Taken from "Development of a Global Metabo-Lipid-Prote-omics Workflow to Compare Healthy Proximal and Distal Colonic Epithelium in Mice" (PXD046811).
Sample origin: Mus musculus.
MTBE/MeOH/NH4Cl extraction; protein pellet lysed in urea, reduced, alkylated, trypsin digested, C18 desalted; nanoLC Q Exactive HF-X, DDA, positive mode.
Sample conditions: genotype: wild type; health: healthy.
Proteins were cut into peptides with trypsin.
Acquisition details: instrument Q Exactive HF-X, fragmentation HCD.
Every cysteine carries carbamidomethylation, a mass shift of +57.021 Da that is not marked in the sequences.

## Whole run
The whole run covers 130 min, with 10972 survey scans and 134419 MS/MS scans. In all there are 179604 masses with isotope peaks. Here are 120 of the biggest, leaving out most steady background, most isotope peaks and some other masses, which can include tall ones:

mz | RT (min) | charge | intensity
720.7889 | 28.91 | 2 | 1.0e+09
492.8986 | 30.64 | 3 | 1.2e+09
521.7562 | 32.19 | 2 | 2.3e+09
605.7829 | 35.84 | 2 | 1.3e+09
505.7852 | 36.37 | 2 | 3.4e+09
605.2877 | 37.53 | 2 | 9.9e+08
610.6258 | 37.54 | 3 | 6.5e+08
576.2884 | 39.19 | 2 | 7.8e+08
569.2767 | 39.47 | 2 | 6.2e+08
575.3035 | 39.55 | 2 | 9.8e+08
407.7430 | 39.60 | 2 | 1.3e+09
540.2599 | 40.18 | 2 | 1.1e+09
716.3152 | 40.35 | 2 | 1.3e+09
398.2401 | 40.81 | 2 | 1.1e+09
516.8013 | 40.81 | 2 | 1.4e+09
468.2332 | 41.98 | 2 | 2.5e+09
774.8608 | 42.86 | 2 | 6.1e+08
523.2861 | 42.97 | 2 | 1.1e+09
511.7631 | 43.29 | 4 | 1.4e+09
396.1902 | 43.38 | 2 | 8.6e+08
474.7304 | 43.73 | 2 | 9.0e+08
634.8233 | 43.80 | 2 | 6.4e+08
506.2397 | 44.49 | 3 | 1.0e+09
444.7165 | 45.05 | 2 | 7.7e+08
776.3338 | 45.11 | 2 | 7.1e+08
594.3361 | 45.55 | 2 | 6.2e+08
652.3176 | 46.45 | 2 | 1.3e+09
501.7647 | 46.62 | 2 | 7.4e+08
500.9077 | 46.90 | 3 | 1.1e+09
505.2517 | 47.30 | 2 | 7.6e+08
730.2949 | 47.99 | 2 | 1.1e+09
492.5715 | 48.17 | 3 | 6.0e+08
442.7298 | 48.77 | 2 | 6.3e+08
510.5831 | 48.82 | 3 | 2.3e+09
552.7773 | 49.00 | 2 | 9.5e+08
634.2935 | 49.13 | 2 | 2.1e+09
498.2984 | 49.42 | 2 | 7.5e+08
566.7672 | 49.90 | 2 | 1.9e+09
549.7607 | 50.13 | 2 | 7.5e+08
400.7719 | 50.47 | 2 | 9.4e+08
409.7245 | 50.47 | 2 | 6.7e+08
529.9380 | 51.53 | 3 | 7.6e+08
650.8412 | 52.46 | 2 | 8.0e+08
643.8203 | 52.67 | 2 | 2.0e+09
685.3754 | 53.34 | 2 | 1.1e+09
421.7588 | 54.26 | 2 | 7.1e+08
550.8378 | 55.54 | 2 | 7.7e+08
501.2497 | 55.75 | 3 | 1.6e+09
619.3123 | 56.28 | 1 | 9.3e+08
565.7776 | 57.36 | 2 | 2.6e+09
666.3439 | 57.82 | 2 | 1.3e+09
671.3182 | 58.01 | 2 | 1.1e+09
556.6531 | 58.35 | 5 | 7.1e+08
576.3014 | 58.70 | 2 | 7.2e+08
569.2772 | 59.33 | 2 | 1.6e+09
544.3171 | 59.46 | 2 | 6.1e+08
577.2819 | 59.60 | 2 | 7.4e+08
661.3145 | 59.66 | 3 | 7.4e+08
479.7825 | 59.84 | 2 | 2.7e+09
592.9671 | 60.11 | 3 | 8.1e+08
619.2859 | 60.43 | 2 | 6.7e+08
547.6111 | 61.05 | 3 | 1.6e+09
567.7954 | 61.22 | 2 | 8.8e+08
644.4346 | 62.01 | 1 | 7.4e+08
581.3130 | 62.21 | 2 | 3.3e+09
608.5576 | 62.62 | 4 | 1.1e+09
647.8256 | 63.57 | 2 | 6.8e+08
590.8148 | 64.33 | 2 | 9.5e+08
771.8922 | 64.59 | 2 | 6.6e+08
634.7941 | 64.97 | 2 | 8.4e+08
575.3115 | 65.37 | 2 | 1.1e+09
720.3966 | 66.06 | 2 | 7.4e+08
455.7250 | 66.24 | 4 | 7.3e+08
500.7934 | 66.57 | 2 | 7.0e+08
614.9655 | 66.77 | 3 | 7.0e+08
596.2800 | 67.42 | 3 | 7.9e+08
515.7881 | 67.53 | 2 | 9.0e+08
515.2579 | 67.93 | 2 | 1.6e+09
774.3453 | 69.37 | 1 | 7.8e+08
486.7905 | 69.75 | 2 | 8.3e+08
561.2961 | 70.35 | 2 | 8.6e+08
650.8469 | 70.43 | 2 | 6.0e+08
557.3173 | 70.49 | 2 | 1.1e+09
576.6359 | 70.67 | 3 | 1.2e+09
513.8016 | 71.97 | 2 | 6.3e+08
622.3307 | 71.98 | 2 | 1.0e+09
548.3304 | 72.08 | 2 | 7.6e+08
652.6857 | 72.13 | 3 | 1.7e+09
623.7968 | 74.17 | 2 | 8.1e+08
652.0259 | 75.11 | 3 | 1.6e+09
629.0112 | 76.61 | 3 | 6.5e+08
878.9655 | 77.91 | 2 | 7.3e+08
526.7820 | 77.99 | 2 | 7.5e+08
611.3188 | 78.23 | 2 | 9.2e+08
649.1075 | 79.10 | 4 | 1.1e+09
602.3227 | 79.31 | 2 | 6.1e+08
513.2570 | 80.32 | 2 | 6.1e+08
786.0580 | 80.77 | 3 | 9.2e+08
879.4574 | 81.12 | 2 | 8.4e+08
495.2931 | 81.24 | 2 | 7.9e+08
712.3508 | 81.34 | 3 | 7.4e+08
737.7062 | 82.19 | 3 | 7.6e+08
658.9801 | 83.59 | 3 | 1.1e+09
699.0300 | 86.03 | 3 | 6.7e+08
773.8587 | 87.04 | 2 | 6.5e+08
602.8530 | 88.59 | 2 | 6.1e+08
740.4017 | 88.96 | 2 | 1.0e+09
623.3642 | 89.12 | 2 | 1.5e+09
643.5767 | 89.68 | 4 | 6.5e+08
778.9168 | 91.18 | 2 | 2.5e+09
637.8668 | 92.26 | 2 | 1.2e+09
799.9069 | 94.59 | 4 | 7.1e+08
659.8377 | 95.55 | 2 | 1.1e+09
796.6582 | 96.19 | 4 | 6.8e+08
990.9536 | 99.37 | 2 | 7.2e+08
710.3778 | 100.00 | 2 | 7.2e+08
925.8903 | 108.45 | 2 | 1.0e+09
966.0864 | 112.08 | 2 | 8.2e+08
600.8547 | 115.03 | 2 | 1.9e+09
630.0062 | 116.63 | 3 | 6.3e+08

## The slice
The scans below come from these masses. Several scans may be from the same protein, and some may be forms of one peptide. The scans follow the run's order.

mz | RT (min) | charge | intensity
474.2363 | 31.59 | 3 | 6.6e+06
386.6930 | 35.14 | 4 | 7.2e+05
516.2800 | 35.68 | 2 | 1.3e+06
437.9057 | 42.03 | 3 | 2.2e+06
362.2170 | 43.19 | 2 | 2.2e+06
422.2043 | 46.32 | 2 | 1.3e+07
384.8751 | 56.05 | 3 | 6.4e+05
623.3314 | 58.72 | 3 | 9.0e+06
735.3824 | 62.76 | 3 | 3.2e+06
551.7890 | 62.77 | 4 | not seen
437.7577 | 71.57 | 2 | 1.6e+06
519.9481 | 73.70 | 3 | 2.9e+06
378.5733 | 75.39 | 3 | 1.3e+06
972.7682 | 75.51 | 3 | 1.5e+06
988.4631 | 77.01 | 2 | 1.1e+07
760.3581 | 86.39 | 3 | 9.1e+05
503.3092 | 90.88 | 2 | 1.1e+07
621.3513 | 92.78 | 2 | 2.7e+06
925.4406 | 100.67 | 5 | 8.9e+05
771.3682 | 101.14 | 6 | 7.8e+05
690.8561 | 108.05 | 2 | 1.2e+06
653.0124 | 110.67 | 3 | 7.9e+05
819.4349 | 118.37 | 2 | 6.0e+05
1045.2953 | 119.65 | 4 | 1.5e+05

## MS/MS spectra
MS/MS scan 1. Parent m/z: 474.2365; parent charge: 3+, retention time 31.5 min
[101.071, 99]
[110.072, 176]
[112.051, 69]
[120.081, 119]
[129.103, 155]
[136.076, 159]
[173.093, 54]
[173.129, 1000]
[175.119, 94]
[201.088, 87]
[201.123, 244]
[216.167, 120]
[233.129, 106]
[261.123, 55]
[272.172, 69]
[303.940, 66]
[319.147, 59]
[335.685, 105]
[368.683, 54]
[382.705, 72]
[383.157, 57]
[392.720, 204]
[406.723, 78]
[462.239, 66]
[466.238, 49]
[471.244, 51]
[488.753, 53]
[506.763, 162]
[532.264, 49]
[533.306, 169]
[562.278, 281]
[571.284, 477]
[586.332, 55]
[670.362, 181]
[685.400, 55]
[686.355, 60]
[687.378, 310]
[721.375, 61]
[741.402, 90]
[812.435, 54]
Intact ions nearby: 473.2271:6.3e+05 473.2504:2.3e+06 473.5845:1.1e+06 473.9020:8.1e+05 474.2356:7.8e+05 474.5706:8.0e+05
Annotation: 175.119 -> y(1) +R, 272.172 -> y(2) +P, 488.753 -> y(9)^2, 532.264 -> y(10)^2 +S, 686.355 -> b(7), 101.071 -> imm(Q), 110.072 -> imm(H)
Sequence: TQQSAGIDPNHPR
Certainty: 0.90
Other possibilities: none found
From: Ceramide kinase (Cerk, Q8K4Q7)

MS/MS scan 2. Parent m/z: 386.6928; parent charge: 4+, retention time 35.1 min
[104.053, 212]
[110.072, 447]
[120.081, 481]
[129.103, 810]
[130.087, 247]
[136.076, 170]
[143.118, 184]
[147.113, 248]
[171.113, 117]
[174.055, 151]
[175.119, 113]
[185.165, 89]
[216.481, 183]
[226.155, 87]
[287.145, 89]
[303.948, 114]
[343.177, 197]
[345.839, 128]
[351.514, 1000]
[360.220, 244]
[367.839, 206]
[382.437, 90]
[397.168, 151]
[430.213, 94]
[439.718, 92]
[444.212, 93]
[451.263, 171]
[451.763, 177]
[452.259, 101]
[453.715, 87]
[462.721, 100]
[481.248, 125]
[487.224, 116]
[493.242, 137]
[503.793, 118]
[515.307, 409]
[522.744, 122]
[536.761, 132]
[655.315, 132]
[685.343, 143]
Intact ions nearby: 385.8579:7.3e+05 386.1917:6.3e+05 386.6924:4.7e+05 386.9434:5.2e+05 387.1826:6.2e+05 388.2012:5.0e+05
Annotation: 147.113 -> y(1) +K, 493.242 -> y(4) +MNT, 129.103 -> y(1)-H2O, 130.087 -> y(1)-NH3, 444.212 -> b(7)-NH3^2, 382.437 -> prec-NH3^4, 104.053 -> imm(M), 110.072 -> imm(H), 120.081 -> imm(F)
Sequence: KFHEQPHFMNTK
Certainty: 0.60
Other possibilities: none found
From: Phospholipid-transporting ATPase IC (Atp8b1, Q148W0), if the peptide is right

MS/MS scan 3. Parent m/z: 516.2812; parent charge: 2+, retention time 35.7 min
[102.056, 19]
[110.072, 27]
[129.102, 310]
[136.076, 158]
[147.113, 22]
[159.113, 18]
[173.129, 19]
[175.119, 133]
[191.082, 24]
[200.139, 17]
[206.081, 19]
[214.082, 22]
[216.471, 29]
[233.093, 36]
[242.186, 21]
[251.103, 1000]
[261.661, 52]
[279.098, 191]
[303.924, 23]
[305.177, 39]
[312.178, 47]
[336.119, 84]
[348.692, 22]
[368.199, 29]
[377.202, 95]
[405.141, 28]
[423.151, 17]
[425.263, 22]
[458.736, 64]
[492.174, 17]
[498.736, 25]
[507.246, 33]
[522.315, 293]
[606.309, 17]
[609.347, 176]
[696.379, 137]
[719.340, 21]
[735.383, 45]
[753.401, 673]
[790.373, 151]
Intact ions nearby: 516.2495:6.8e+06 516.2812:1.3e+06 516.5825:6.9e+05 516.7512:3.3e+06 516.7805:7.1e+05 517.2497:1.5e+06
Annotation: 147.113 -> y(1) +K, 719.340 -> y(5), 790.373 -> y(6) +A, 242.186 -> b(2) +LK, 129.102 -> y(1)-H2O, 102.056 -> imm(E)
Sequence: LKAEEQWK
Certainty: 0.90
Other possibilities: none found
From: Phospholipid-transporting ATPase IC (Atp8b1, Q148W0)

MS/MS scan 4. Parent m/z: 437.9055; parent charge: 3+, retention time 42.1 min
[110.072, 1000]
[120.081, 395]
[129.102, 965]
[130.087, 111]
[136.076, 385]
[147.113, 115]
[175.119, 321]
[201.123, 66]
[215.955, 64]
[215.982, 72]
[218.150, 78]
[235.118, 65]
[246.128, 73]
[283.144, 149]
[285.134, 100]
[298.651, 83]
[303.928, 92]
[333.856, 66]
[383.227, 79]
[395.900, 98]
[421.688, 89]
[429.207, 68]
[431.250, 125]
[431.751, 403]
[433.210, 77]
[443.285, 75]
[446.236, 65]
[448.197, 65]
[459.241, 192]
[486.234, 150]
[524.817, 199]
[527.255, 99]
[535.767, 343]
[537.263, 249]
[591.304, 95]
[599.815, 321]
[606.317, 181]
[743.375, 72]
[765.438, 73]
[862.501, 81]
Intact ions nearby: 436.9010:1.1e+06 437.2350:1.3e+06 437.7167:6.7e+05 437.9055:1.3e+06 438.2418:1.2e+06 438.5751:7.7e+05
Annotation: 175.119 -> y(1) +R, 606.317 -> y(4) +FFH, 743.375 -> y(5) +H, 486.234 -> y(7)^2 +NN, 535.767 -> y(8)^2 +V, 599.815 -> y(9)^2 +K, 527.255 -> y(8)-NH3^2, 591.304 -> y(9)-NH3^2, 285.134 -> internal HF, 110.072 -> imm(H), 120.081 -> imm(F)
Sequence: IKVNNHFFHR
Certainty: 0.90
Other possibilities: none found
From: Phosphatidylinositol 5-phosphate 4-kinase type-2 gamma (Pip4k2c, Q91XU3)

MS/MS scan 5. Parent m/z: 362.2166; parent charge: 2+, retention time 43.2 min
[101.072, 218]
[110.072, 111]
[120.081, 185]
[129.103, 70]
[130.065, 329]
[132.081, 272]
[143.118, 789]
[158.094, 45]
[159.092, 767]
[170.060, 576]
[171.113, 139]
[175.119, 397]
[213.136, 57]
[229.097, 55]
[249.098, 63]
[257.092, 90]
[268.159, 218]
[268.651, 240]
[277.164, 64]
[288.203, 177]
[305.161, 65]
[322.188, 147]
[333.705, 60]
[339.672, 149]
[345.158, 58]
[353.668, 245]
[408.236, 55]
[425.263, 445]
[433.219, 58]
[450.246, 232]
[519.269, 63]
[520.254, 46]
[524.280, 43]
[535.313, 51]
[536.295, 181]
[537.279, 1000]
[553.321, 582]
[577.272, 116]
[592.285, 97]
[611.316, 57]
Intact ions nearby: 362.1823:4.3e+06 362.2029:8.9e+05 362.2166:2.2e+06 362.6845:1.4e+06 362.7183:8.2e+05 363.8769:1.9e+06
Annotation: 175.119 -> y(1) +R, 288.203 -> y(2) +I, 425.263 -> y(3) +H, 553.321 -> y(5) +GA, 277.164 -> y(5)^2, 333.705 -> y(6)^2 +L, 171.113 -> b(2) +GL, 158.094 -> y(1)-NH3, 408.236 -> y(3)-NH3, 536.295 -> y(5)-NH3, 268.651 -> y(5)-NH3^2, 143.118 -> a(2), 322.188 -> internal AHI, 110.072 -> imm(H)
Sequence: GLGAHIR
Certainty: 0.50
Other possibilities: GLGHAIR [0.25]

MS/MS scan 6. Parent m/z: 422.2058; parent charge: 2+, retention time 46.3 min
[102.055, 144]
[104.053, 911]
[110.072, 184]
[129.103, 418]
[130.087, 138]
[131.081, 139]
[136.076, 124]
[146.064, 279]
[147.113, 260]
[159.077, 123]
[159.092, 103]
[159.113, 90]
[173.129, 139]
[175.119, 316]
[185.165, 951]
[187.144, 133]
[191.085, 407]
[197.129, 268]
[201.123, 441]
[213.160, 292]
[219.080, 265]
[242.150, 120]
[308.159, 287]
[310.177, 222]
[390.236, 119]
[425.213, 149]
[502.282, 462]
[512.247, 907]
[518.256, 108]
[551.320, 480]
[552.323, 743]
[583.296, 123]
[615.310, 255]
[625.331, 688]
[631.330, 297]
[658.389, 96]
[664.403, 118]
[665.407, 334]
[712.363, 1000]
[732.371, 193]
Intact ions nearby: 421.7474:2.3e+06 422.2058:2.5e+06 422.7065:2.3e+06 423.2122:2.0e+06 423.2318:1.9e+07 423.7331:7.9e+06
Annotation: 175.119 -> y(1) +R, 425.213 -> y(3) +SY, 512.247 -> y(4) +S, 625.331 -> y(5) +I, 712.363 -> y(6) +S, 219.080 -> b(2) +MS, 191.085 -> a(2), 104.053 -> imm(M), 136.076 -> imm(Y)
Sequence: MSISSYR
Certainty: 0.99
Other possibilities: none found
From: Polymeric immunoglobulin receptor (Pigr, O70570)

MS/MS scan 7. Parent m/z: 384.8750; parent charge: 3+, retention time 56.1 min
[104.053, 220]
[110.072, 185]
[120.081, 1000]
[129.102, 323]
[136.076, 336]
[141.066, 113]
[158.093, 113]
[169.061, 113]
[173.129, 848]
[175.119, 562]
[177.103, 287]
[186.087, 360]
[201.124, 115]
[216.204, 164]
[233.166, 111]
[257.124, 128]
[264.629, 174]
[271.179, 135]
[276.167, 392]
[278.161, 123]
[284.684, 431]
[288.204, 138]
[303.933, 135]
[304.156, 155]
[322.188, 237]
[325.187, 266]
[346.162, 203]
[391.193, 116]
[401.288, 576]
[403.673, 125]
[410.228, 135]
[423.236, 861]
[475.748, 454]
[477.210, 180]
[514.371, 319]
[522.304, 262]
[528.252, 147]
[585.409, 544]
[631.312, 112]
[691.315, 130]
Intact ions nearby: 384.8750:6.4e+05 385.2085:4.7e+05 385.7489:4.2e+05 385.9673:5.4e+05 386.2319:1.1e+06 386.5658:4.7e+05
Annotation: 175.119 -> y(1) +R, 322.188 -> y(2) +F, 423.236 -> y(3) +T, 522.304 -> y(4) +V, 631.312 -> b(5), 158.093 -> y(1)-NH3, 104.053 -> imm(M), 120.081 -> imm(F)
Sequence: LKEEMVTFR
Certainty: 0.99
Other possibilities: none found
From: Sulfate transporter (Slc26a2, Q62273)

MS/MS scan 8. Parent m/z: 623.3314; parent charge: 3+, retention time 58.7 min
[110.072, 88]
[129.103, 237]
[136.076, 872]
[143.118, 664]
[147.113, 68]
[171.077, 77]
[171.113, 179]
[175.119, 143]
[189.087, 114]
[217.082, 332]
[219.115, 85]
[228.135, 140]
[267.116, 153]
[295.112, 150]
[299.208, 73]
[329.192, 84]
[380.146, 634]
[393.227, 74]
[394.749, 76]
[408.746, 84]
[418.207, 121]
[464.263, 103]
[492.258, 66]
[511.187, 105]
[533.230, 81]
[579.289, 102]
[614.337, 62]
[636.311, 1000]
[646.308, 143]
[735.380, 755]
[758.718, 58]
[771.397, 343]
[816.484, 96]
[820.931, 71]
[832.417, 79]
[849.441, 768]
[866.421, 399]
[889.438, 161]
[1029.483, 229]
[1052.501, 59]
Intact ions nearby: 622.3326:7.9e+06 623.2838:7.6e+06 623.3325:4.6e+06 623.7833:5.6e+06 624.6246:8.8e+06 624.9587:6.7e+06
Annotation: 175.119 -> y(1) +R, 418.207 -> y(3) +NE, 533.230 -> y(4) +D, 267.116 -> y(4)^2, 832.417 -> y(7) +SVL, 889.438 -> y(8) +G, 1052.501 -> y(9) +Y, 771.397 -> y(13)^2, 820.931 -> y(14)^2 +V, 849.441 -> y(15)^2 +G, 171.113 -> b(2) +GL, 228.135 -> b(3) +G, 816.484 -> b(8), 408.746 -> b(8)^2, 143.118 -> a(2), 110.072 -> imm(H), 136.076 -> imm(Y)
Sequence: GLGVVRPHYGSVLDNER
Certainty: 0.99
Other possibilities: none found
From: Ras GTPase-activating-like protein IQGAP1 (Iqgap1, Q9JKF1)

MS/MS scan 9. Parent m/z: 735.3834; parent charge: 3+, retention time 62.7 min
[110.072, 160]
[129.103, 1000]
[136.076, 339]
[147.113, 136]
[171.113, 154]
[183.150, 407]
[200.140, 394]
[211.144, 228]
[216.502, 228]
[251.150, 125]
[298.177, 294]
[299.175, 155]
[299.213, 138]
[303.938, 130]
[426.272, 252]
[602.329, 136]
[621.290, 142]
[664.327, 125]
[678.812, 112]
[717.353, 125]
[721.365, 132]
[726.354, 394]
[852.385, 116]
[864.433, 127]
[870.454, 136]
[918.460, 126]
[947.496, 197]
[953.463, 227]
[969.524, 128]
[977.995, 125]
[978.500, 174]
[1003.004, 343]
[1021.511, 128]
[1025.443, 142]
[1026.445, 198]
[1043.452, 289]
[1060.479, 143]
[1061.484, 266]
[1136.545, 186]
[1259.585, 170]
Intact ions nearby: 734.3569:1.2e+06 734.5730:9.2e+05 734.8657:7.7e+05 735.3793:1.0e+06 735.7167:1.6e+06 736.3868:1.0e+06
Annotation: 147.113 -> y(1) +K, 1021.511 -> y(9), 1136.545 -> y(10) +D, 953.463 -> y(17)^2, 1003.004 -> y(18)^2 +V, 200.140 -> b(2) +AK, 299.213 -> b(3) +V, 870.454 -> b(8), 969.524 -> b(9) +V, 129.103 -> y(1)-H2O, 717.353 -> y(6)-NH3, 298.177 -> b(6)-NH3^2
Sequence: AKVALEEEVVDSSISEKENK
Certainty: 0.90
Other possibilities: none found
From: Polymeric immunoglobulin receptor (Pigr, O70570)

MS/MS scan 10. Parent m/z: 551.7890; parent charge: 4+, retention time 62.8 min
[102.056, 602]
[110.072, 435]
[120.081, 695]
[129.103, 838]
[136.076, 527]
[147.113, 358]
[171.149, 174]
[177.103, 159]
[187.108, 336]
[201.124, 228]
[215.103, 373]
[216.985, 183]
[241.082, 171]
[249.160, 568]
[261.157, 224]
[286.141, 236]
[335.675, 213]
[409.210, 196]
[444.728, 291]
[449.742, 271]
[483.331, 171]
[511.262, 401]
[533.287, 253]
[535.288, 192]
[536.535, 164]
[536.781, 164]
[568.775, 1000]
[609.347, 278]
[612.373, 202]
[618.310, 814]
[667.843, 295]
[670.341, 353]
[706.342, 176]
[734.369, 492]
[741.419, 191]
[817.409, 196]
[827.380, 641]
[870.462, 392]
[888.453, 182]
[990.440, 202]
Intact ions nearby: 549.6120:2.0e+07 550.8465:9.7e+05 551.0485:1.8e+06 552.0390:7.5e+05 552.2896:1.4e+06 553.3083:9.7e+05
Annotation: 147.113 -> y(1) +K, 261.157 -> y(2) +N, 734.369 -> y(6), 511.262 -> y(9)^2 +SSI, 568.775 -> y(10)^2 +D, 618.310 -> y(11)^2 +V, 667.843 -> y(12)^2 +V, 483.331 -> b(5), 612.373 -> b(6) +E, 741.419 -> b(7) +E, 870.462 -> b(8) +E, 129.103 -> y(1)-H2O, 670.341 -> b(13)-H2O^2, 102.056 -> imm(E)
Sequence: AKVALEEEVVDSSISEKENK
Certainty: 0.99
Other possibilities: none found
From: Polymeric immunoglobulin receptor (Pigr, O70570)

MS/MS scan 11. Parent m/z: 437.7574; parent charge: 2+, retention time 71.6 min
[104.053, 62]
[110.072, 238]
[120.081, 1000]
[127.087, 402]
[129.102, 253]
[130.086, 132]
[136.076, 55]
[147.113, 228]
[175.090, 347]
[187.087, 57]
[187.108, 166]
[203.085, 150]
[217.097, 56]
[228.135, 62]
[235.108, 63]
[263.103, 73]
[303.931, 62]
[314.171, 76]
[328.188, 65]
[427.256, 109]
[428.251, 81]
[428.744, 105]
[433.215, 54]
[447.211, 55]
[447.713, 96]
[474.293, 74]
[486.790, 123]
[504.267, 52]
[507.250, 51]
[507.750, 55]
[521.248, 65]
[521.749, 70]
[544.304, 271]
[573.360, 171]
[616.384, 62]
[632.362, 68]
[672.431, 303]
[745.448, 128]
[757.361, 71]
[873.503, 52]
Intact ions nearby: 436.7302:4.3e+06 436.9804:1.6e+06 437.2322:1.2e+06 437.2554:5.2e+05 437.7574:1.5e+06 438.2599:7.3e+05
Annotation: 147.113 -> y(1) +K, 474.293 -> y(4) +DLV, 573.360 -> y(5) +V, 672.431 -> y(6) +V, 203.085 -> b(2) +AM, 129.102 -> y(1)-H2O, 130.086 -> y(1)-NH3, 175.090 -> a(2), 314.171 -> internal VVD, 328.188 -> internal VDL, 427.256 -> internal VVDL, 104.053 -> imm(M)
Sequence: AMVVDLVK
Certainty: 0.99
Other possibilities: none found
From: Phospholipid-transporting ATPase IC (Atp8b1, Q148W0)

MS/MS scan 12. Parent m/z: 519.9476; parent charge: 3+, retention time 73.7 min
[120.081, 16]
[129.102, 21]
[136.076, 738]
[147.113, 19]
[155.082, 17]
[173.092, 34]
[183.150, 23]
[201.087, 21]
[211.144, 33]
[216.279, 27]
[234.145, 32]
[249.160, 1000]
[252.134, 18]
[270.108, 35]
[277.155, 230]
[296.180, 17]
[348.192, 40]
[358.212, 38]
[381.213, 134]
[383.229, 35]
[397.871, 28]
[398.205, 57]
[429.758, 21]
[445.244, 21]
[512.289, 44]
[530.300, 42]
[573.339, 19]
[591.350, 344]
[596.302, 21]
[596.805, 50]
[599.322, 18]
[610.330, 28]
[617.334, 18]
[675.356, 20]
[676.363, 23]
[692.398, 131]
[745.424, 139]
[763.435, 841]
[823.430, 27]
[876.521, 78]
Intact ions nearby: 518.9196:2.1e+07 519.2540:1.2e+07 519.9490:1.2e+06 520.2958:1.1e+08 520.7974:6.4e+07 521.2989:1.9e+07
Annotation: 617.334 -> y(5), 745.424 -> y(6) +K, 429.758 -> y(7)^2 +L, 599.322 -> y(5)-H2O, 155.082 -> a(2), 120.081 -> imm(F)
Sequence: [-17.0265]-QAEFQILKAELER
Certainty: 0.75
Other possibilities: none found
From: MORC family CW-type zinc finger protein 4 (Morc4, Q8BMD7), if the peptide is right

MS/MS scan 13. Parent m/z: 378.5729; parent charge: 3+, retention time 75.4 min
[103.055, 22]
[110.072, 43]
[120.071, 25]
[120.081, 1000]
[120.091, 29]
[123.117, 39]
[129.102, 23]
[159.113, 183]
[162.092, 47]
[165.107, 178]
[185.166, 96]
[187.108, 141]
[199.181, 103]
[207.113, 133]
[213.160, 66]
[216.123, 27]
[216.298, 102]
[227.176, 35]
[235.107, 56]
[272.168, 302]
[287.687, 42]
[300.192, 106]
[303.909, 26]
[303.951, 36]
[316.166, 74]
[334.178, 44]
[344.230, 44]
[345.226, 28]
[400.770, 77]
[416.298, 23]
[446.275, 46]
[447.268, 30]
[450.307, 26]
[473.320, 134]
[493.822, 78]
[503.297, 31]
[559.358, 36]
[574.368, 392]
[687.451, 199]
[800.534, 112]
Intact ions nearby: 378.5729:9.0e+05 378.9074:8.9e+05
Annotation: 416.298 -> y(3) +LRK, 473.320 -> y(4) +G, 574.368 -> y(5) +T, 287.687 -> y(5)^2, 687.451 -> y(6) +I, 344.230 -> y(6)^2, 800.534 -> y(7) +L, 400.770 -> y(7)^2, 450.307 -> y(8)^2 +V, 493.822 -> y(9)^2 +S, 235.107 -> b(2) +FS, 334.178 -> b(3) +V, 129.102 -> y(1)-H2O, 316.166 -> b(3)-H2O, 207.113 -> a(2), 159.113 -> internal SV-CO, 185.166 -> internal VL-CO, 187.108 -> internal SV, 199.181 -> internal LI-CO, 213.160 -> internal VL, 227.176 -> internal LI, 300.192 -> internal SVL, 120.081 -> imm(F)
Sequence: FSVLITGLRK
Certainty: 0.99
Other possibilities: none found
From: Polymeric immunoglobulin receptor (Pigr, O70570)

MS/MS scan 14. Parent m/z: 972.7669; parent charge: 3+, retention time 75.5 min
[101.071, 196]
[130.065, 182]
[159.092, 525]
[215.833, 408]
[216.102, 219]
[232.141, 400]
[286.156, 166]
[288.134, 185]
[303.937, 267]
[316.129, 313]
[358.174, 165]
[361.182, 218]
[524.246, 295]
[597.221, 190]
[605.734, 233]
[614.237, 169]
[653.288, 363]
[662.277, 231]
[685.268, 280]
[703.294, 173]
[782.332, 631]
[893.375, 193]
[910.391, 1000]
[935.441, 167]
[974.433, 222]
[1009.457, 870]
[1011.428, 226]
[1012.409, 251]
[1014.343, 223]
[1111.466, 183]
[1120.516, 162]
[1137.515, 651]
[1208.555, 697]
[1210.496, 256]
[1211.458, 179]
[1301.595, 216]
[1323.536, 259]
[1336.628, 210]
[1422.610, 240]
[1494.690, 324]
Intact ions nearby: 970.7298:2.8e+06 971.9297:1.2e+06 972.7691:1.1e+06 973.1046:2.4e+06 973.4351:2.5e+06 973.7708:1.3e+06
Annotation: 232.141 -> y(2) +GR, 361.182 -> y(3) +E, 524.246 -> y(4) +Y, 653.288 -> y(5) +E, 782.332 -> y(6) +E, 910.391 -> y(7) +Q, 1009.457 -> y(8) +V, 1137.515 -> y(9) +Q, 1208.555 -> y(10) +A, 1336.628 -> y(11) +Q, 1494.690 -> y(13) +GT, 316.129 -> b(2) +WE, 1014.343 -> b(9), 605.734 -> b(11)^2 +PV, 1323.536 -> b(12) +L, 662.277 -> b(12)^2, 1422.610 -> b(13) +V, 893.375 -> y(7)-NH3, 1120.516 -> y(20)-NH3^2, 597.221 -> b(11)-NH3^2, 703.294 -> b(13)-NH3^2, 288.134 -> a(2), 358.174 -> internal GTQA, 101.071 -> imm(Q), 159.092 -> imm(W)
Sequence: WEGDGN[+0.9840]GHCPVLVGTQAQVQEEYEGR
Certainty: 0.90
Other possibilities: none found
From: Polymeric immunoglobulin receptor (Pigr, O70570)

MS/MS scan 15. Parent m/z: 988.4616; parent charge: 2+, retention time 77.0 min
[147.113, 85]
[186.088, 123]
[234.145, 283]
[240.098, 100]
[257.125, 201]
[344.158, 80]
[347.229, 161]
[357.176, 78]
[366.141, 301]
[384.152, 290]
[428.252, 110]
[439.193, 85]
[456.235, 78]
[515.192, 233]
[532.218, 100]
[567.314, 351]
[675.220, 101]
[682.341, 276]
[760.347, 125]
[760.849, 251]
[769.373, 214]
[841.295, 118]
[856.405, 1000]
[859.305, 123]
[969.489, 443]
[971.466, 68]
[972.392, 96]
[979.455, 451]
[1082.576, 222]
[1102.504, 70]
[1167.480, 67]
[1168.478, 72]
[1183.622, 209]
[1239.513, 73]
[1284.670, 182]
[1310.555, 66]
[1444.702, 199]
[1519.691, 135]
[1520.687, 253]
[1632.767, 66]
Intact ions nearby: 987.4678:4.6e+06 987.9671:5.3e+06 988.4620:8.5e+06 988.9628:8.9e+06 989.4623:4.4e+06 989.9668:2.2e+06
Annotation: 147.113 -> y(1) +K, 234.145 -> y(2) +S, 347.229 -> y(3) +L, 567.314 -> y(5) +GY, 682.341 -> y(6) +N[+0.9840], 769.373 -> y(7) +S, 856.405 -> y(8) +S, 969.489 -> y(9) +I, 1082.576 -> y(10) +L, 1183.622 -> y(11) +T, 1284.670 -> y(12) +T, 1444.702 -> y(13) +C, 1632.767 -> y(15) +GM, 186.088 -> b(2) +QG, 257.125 -> b(3) +A, 344.158 -> b(4) +S, 532.218 -> b(6) +GM, 240.098 -> b(3)-NH3, 384.152 -> b(5)-NH3, 515.192 -> b(6)-NH3, 675.220 -> b(7)-NH3, 1102.504 -> b(11)-H2O, 979.455 -> prec-H2O^2
Sequence: QGASGMCTTLISSN[+0.9840]GYLSK
Certainty: 0.99
Other possibilities: none found
From: Polymeric immunoglobulin receptor (Pigr, O70570)

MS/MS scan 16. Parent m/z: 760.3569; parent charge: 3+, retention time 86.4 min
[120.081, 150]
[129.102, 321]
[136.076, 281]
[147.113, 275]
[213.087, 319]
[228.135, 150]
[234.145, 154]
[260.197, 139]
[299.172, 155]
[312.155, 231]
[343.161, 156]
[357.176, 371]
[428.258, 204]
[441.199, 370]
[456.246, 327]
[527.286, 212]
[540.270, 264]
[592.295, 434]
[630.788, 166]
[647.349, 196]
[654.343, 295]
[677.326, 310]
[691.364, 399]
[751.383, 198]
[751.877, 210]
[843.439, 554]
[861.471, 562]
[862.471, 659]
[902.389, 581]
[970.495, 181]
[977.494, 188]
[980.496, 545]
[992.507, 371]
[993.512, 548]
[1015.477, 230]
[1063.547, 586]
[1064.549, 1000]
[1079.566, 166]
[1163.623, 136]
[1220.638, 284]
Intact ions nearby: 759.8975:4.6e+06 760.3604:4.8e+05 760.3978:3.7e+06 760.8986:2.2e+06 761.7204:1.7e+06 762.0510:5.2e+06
Annotation: 147.113 -> y(1) +K, 902.389 -> y(7), 1015.477 -> y(8) +I, 228.135 -> b(2) +LN, 343.161 -> b(3) +D, 129.102 -> y(1)-H2O, 136.076 -> imm(Y)
Sequence: LNDKLDYECLIGYENEYK
Certainty: 0.90
Other possibilities: none found
From: Complement factor H-related protein C (Cfhr4, Q0KHD3)
Probably mixed in: ADIGVAMGIVGSDVSK [z=2] - 234.145 -> y(2), 357.176 -> b(4), 456.246 -> b(5), 527.286 -> b(6), 592.295 -> y(6), 691.364 -> y(7), 861.471 -> y(9), 992.507 -> y(10), 1063.547 -> y(11)

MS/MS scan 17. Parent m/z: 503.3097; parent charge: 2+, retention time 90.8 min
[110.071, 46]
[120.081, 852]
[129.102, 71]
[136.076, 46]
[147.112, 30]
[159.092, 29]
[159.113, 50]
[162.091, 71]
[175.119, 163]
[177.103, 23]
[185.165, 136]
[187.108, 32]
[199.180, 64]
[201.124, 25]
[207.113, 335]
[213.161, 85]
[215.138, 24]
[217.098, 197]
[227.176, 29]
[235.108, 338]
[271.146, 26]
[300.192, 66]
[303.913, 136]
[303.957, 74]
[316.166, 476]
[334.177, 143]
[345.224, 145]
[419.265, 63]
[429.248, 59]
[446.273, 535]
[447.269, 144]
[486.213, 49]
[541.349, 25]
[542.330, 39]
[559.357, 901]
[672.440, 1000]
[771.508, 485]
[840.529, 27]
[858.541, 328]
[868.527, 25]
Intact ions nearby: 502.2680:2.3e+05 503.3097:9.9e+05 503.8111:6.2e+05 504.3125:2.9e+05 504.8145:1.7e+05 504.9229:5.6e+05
Relative to scan 13, the neutral mass is about 128.09 Da lighter. Recurring here: scan 13's b(2) and b(3). Moved by the same mass: that scan's y(4) to 345.224 (y(3) here), y(5) to 446.273 (y(4) here), y(6) to 559.357 (y(5) here), y(7) to 672.440 (y(6) here).
Annotation: 175.119 -> y(1) +R, 345.224 -> y(3) +GL, 446.273 -> y(4) +T, 559.357 -> y(5) +I, 672.440 -> y(6) +L, 771.508 -> y(7) +V, 858.541 -> y(8) +S, 235.108 -> b(2) +FS, 334.177 -> b(3) +V, 541.349 -> y(5)-H2O, 840.529 -> y(8)-H2O, 217.098 -> b(2)-H2O, 316.166 -> b(3)-H2O, 429.248 -> b(4)-H2O, 542.330 -> b(5)-H2O, 207.113 -> a(2), 159.113 -> internal SV-CO, 185.165 -> internal VL-CO, 187.108 -> internal SV, 199.180 -> internal LI-CO, 213.161 -> internal VL, 215.138 -> internal IT, 227.176 -> internal LI, 300.192 -> internal SVL, 120.081 -> imm(F)
Sequence: FSVLITGLR
Certainty: 0.99
Other possibilities: none found
From: Polymeric immunoglobulin receptor (Pigr, O70570)

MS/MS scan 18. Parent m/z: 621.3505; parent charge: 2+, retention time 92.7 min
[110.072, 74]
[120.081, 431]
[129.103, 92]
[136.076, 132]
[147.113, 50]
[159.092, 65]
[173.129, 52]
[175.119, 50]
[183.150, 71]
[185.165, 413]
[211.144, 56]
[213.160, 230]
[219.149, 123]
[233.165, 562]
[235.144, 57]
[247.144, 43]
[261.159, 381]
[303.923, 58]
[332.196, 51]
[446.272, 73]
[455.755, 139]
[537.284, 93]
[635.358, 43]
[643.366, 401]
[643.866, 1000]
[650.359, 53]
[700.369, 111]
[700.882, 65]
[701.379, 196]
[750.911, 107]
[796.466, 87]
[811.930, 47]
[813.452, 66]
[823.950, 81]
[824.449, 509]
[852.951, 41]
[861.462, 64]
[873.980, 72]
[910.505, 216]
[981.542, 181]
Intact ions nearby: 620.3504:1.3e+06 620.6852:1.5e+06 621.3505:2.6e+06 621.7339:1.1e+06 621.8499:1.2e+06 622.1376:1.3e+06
Annotation: 147.113 -> y(1) +K, 700.369 -> y(5), 813.452 -> y(6) +L, 910.505 -> y(7) +P, 455.755 -> y(7)^2, 261.159 -> b(2) +FI, 332.196 -> b(3) +A, 981.542 -> b(8), 129.103 -> y(1)-H2O, 233.165 -> a(2), 650.359 -> internal PLYYI, 120.081 -> imm(F), 136.076 -> imm(Y)
Sequence: FIAPLYYINK
Certainty: 0.99
Other possibilities: none found
From: Sulfate transporter (Slc26a2, Q62273)

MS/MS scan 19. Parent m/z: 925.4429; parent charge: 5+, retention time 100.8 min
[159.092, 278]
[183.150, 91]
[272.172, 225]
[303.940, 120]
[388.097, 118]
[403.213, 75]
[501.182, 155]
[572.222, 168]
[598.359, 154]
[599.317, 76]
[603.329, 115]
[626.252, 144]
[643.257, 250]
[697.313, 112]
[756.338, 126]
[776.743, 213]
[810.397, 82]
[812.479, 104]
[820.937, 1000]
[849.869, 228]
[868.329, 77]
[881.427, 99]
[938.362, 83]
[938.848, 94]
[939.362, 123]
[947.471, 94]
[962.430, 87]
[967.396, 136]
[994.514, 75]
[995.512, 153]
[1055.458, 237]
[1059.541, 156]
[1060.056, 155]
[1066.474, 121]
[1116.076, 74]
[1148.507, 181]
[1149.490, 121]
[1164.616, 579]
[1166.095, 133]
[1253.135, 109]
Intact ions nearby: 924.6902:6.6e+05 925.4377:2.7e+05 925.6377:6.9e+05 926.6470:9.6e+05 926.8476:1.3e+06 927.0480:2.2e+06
Annotation: 995.512 -> y(16)^2, 1059.541 -> y(17)^2 +Q, 1116.076 -> y(18)^2 +I, 1164.616 -> y(19)^2 +P, 776.743 -> y(19)^3, 849.869 -> b(16)^2, 962.430 -> b(18)^2 +PQ, 1055.458 -> b(20)^2 +EG, 1148.507 -> b(21)^2 +W, 159.092 -> imm(W)
Sequence: KEDAGHYQCGAHSSGLPQEGWPIQTWQLFVNEESTIPNRR
Certainty: 0.60
Other possibilities: none found
From: Polymeric immunoglobulin receptor (Pigr, O70570), if the peptide is right

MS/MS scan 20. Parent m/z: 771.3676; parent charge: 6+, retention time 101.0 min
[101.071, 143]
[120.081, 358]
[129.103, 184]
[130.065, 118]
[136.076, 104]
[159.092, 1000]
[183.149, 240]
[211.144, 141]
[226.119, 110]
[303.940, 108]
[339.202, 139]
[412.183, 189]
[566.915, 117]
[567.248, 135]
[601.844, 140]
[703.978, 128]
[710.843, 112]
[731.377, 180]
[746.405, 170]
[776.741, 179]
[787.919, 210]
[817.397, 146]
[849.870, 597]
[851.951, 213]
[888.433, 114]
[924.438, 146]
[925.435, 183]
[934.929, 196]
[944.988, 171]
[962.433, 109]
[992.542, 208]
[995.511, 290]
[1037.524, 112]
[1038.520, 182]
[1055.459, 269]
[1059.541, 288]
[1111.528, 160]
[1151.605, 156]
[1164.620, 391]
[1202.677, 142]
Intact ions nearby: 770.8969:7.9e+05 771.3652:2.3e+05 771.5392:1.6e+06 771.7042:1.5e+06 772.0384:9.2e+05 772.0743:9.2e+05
Annotation: 731.377 -> y(12)^2, 787.919 -> y(13)^2 +L, 851.951 -> y(14)^2 +Q, 944.988 -> y(15)^2 +W, 995.511 -> y(16)^2 +T, 1059.541 -> y(17)^2 +Q, 1164.620 -> y(19)^2 +PI, 776.741 -> y(19)^3, 849.870 -> b(16)^2, 566.915 -> b(16)^3, 962.433 -> b(18)^2 +PQ, 1055.459 -> b(20)^2 +EG, 703.978 -> b(20)^3, 183.149 -> internal LP-CO, 211.144 -> internal LP, 226.119 -> internal PQ, 339.202 -> internal LPQ, 412.183 -> internal PQEG, 101.071 -> imm(Q), 120.081 -> imm(F), 136.076 -> imm(Y), 159.092 -> imm(W), 567.248 -> b(16)^3+i
Sequence: KEDAGHYQCGAHSSGLPQEGWPIQTWQLFVNEESTIPNRR
Certainty: 0.90
Other possibilities: none found
From: Polymeric immunoglobulin receptor (Pigr, O70570)

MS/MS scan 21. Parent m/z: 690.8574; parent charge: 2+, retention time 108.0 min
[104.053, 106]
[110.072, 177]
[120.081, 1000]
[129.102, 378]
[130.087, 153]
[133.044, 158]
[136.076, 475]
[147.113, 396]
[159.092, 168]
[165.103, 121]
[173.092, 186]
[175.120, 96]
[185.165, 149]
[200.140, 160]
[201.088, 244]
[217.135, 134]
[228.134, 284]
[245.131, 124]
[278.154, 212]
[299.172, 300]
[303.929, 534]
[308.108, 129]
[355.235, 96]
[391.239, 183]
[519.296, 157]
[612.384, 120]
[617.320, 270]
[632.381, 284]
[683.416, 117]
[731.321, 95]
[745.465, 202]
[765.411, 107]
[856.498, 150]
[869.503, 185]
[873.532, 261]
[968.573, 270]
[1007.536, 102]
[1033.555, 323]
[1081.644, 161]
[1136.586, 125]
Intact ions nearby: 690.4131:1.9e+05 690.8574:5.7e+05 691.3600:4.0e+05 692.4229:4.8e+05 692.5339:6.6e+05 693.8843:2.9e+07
Annotation: 147.113 -> y(1) +K, 278.154 -> y(2) +M, 391.239 -> y(3) +L, 519.296 -> y(4) +Q, 632.381 -> y(5) +L, 745.465 -> y(6) +L, 873.532 -> y(7) +Q, 1033.555 -> y(8) +C, 201.088 -> b(2) +EA, 129.102 -> y(1)-H2O, 130.087 -> y(1)-NH3, 856.498 -> y(7)-NH3, 731.321 -> b(6)-H2O, 173.092 -> a(2), 217.135 -> internal LM-CO, 245.131 -> internal LM, 308.108 -> internal FC, 355.235 -> internal QLL, 104.053 -> imm(M), 120.081 -> imm(F), 133.044 -> imm(C(cam))
Sequence: EAFCQLLQLMK
Certainty: 0.99
Other possibilities: none found
From: Phosphatidylinositol 3,4,5-trisphosphate 5-phosphatase 2 (Inppl1, Q6P549)

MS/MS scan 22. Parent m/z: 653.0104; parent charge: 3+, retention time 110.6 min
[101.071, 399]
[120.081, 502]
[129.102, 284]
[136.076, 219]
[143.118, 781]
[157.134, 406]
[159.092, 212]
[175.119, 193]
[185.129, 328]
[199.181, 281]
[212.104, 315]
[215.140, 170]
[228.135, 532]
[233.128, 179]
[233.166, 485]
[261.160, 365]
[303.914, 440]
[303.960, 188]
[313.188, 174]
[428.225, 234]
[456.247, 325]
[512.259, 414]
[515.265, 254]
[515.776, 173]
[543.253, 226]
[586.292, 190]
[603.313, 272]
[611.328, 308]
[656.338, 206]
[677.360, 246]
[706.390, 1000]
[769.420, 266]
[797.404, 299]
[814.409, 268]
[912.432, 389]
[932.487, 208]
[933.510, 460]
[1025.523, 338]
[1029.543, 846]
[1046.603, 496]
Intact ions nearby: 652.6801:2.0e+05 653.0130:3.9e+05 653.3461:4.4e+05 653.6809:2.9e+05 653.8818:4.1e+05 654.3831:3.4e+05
Annotation: 428.225 -> y(4), 543.253 -> y(5) +D, 656.338 -> y(6) +I, 769.420 -> y(7) +L, 932.487 -> y(8) +Y, 1029.543 -> y(9) +P, 515.265 -> y(9)^2, 677.360 -> y(12)^2 +PNL, 1025.523 -> b(9), 129.102 -> y(1)-H2O, 586.292 -> b(5)-H2O, 120.081 -> imm(F), 136.076 -> imm(Y)
Sequence: LDLDFPNLPYLIDGSHK
Certainty: 0.90
Other possibilities: none found
From: Glutathione S-transferase Mu 6 (Gstm6, O35660)

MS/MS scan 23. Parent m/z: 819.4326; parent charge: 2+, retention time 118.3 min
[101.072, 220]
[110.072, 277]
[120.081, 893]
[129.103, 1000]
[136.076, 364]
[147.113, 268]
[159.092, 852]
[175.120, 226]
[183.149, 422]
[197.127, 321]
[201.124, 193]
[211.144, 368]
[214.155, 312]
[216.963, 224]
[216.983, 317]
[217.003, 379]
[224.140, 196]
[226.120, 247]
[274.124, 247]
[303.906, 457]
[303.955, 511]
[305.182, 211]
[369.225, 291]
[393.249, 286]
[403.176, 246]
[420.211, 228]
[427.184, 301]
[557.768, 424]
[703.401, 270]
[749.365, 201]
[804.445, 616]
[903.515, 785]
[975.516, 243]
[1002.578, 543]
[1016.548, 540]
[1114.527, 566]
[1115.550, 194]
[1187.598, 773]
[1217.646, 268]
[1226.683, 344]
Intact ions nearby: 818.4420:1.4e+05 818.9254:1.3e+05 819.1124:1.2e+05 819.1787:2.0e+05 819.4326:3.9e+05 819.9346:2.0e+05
Annotation: 147.113 -> y(1) +K, 305.182 -> y(3) +TG, 420.211 -> y(4) +D, 703.401 -> y(7) +GLI, 804.445 -> y(8) +T, 903.515 -> y(9) +V, 1002.578 -> y(10) +V, 274.124 -> b(2) +WS, 129.103 -> y(1)-H2O, 403.176 -> b(3)-H2O, 101.072 -> imm(Q), 120.081 -> imm(F), 159.092 -> imm(W)
Sequence: WSFSQVVTGLIDTGK
Certainty: 0.99
Other possibilities: none found
From: Superkiller complex protein 3 (Skic3, F8VPK0)

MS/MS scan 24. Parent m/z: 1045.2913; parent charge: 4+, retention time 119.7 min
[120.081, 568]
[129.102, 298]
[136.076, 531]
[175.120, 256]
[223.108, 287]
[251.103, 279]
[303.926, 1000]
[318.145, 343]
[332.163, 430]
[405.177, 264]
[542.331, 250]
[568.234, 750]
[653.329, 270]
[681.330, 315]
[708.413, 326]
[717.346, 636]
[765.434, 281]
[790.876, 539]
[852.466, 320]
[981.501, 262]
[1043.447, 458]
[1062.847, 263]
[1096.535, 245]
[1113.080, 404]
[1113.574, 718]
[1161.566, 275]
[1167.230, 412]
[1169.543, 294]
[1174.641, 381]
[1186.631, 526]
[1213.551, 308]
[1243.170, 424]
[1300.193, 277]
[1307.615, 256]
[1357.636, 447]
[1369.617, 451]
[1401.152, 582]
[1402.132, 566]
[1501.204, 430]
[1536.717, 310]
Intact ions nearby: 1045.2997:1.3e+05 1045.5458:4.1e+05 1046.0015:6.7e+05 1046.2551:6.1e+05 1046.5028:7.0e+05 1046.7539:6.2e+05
Annotation: 542.331 -> y(5), 1113.080 -> y(20)^2, 1186.631 -> y(21)^2 +F, 1243.170 -> y(22)^2 +L, 717.346 -> b(12)^2, 790.876 -> b(13)^2 +F, 129.102 -> y(1)-H2O, 1174.641 -> y(11)-NH3, 852.466 -> y(15)-H2O^2, 120.081 -> imm(F), 136.076 -> imm(Y), 1113.574 -> y(20)^2+i
Sequence: ILDDVKEDDYLNFILFSTDVTTWKDHLVQATPANLK
Certainty: 0.60
Other possibilities: none found
From: Inter-alpha-trypsin inhibitor heavy chain H3 (Itih3, Q61704), if the peptide is right

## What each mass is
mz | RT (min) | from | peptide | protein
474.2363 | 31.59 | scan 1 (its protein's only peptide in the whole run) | TQQSAGIDPNHPR | Cerk (rests on one peptide)
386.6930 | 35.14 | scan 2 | KFHEQPHFMNTK (uncertain) | Atp8b1, if the peptide is right
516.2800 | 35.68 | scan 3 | LKAEEQWK | Atp8b1
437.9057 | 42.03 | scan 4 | IKVNNHFFHR | Pip4k2c
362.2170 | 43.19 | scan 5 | GLGAHIR (uncertain) | -
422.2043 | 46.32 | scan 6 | MSISSYR | Pigr
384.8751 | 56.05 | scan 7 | LKEEMVTFR | Slc26a2
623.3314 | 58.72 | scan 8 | GLGVVRPHYGSVLDNER | Iqgap1
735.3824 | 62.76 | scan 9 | AKVALEEEVVDSSISEKENK | Pigr
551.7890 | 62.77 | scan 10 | AKVALEEEVVDSSISEKENK | Pigr
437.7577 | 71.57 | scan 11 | AMVVDLVK | Atp8b1
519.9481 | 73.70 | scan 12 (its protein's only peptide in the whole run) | [-17.0265]-QAEFQILKAELER (uncertain) | Morc4, if the peptide is right (rests on one peptide)
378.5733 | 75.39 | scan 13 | FSVLITGLRK | Pigr
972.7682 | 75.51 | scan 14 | WEGDGN[+0.9840]GHCPVLVGTQAQVQEEYEGR | Pigr
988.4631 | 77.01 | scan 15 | QGASGMCTTLISSN[+0.9840]GYLSK | Pigr
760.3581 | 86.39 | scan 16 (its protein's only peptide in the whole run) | LNDKLDYECLIGYENEYK | Cfhr4 (rests on one peptide)
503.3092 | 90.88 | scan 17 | FSVLITGLR | Pigr
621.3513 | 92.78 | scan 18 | FIAPLYYINK | Slc26a2
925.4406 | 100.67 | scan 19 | KEDAGHYQCGAHSSGLPQEGWPIQTWQLFVNEESTIPNRR (uncertain) | Pigr, if the peptide is right
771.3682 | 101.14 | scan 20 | KEDAGHYQCGAHSSGLPQEGWPIQTWQLFVNEESTIPNRR | Pigr
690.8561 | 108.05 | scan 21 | EAFCQLLQLMK | Inppl1
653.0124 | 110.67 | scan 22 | LDLDFPNLPYLIDGSHK | Gstm6
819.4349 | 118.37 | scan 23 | WSFSQVVTGLIDTGK | Skic3
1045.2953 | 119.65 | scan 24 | ILDDVKEDDYLNFILFSTDVTTWKDHLVQATPANLK (uncertain) | Itih3, if the peptide is right

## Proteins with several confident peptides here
- Scans 3 and 11: 2 peptides of Phospholipid-transporting ATPase IC (Atp8b1, Q148W0). These scans cover residues 874-881 and 1185-1192 of its 1251 residues. Scan 2 may belong here too.
- Scans 6, 9, 10, 13, 14, 15, 17 and 20: 7 peptides of Polymeric immunoglobulin receptor (Pigr, O70570). These scans cover residues 58-76, 307-355, 386-411, 583-602 and 679-685 of its 771 residues. Scan 19 may belong here too.
- Scans 7 and 18: 2 peptides of Sulfate transporter (Slc26a2, Q62273). These scans cover residues 583-592 and 621-629 of its 739 residues.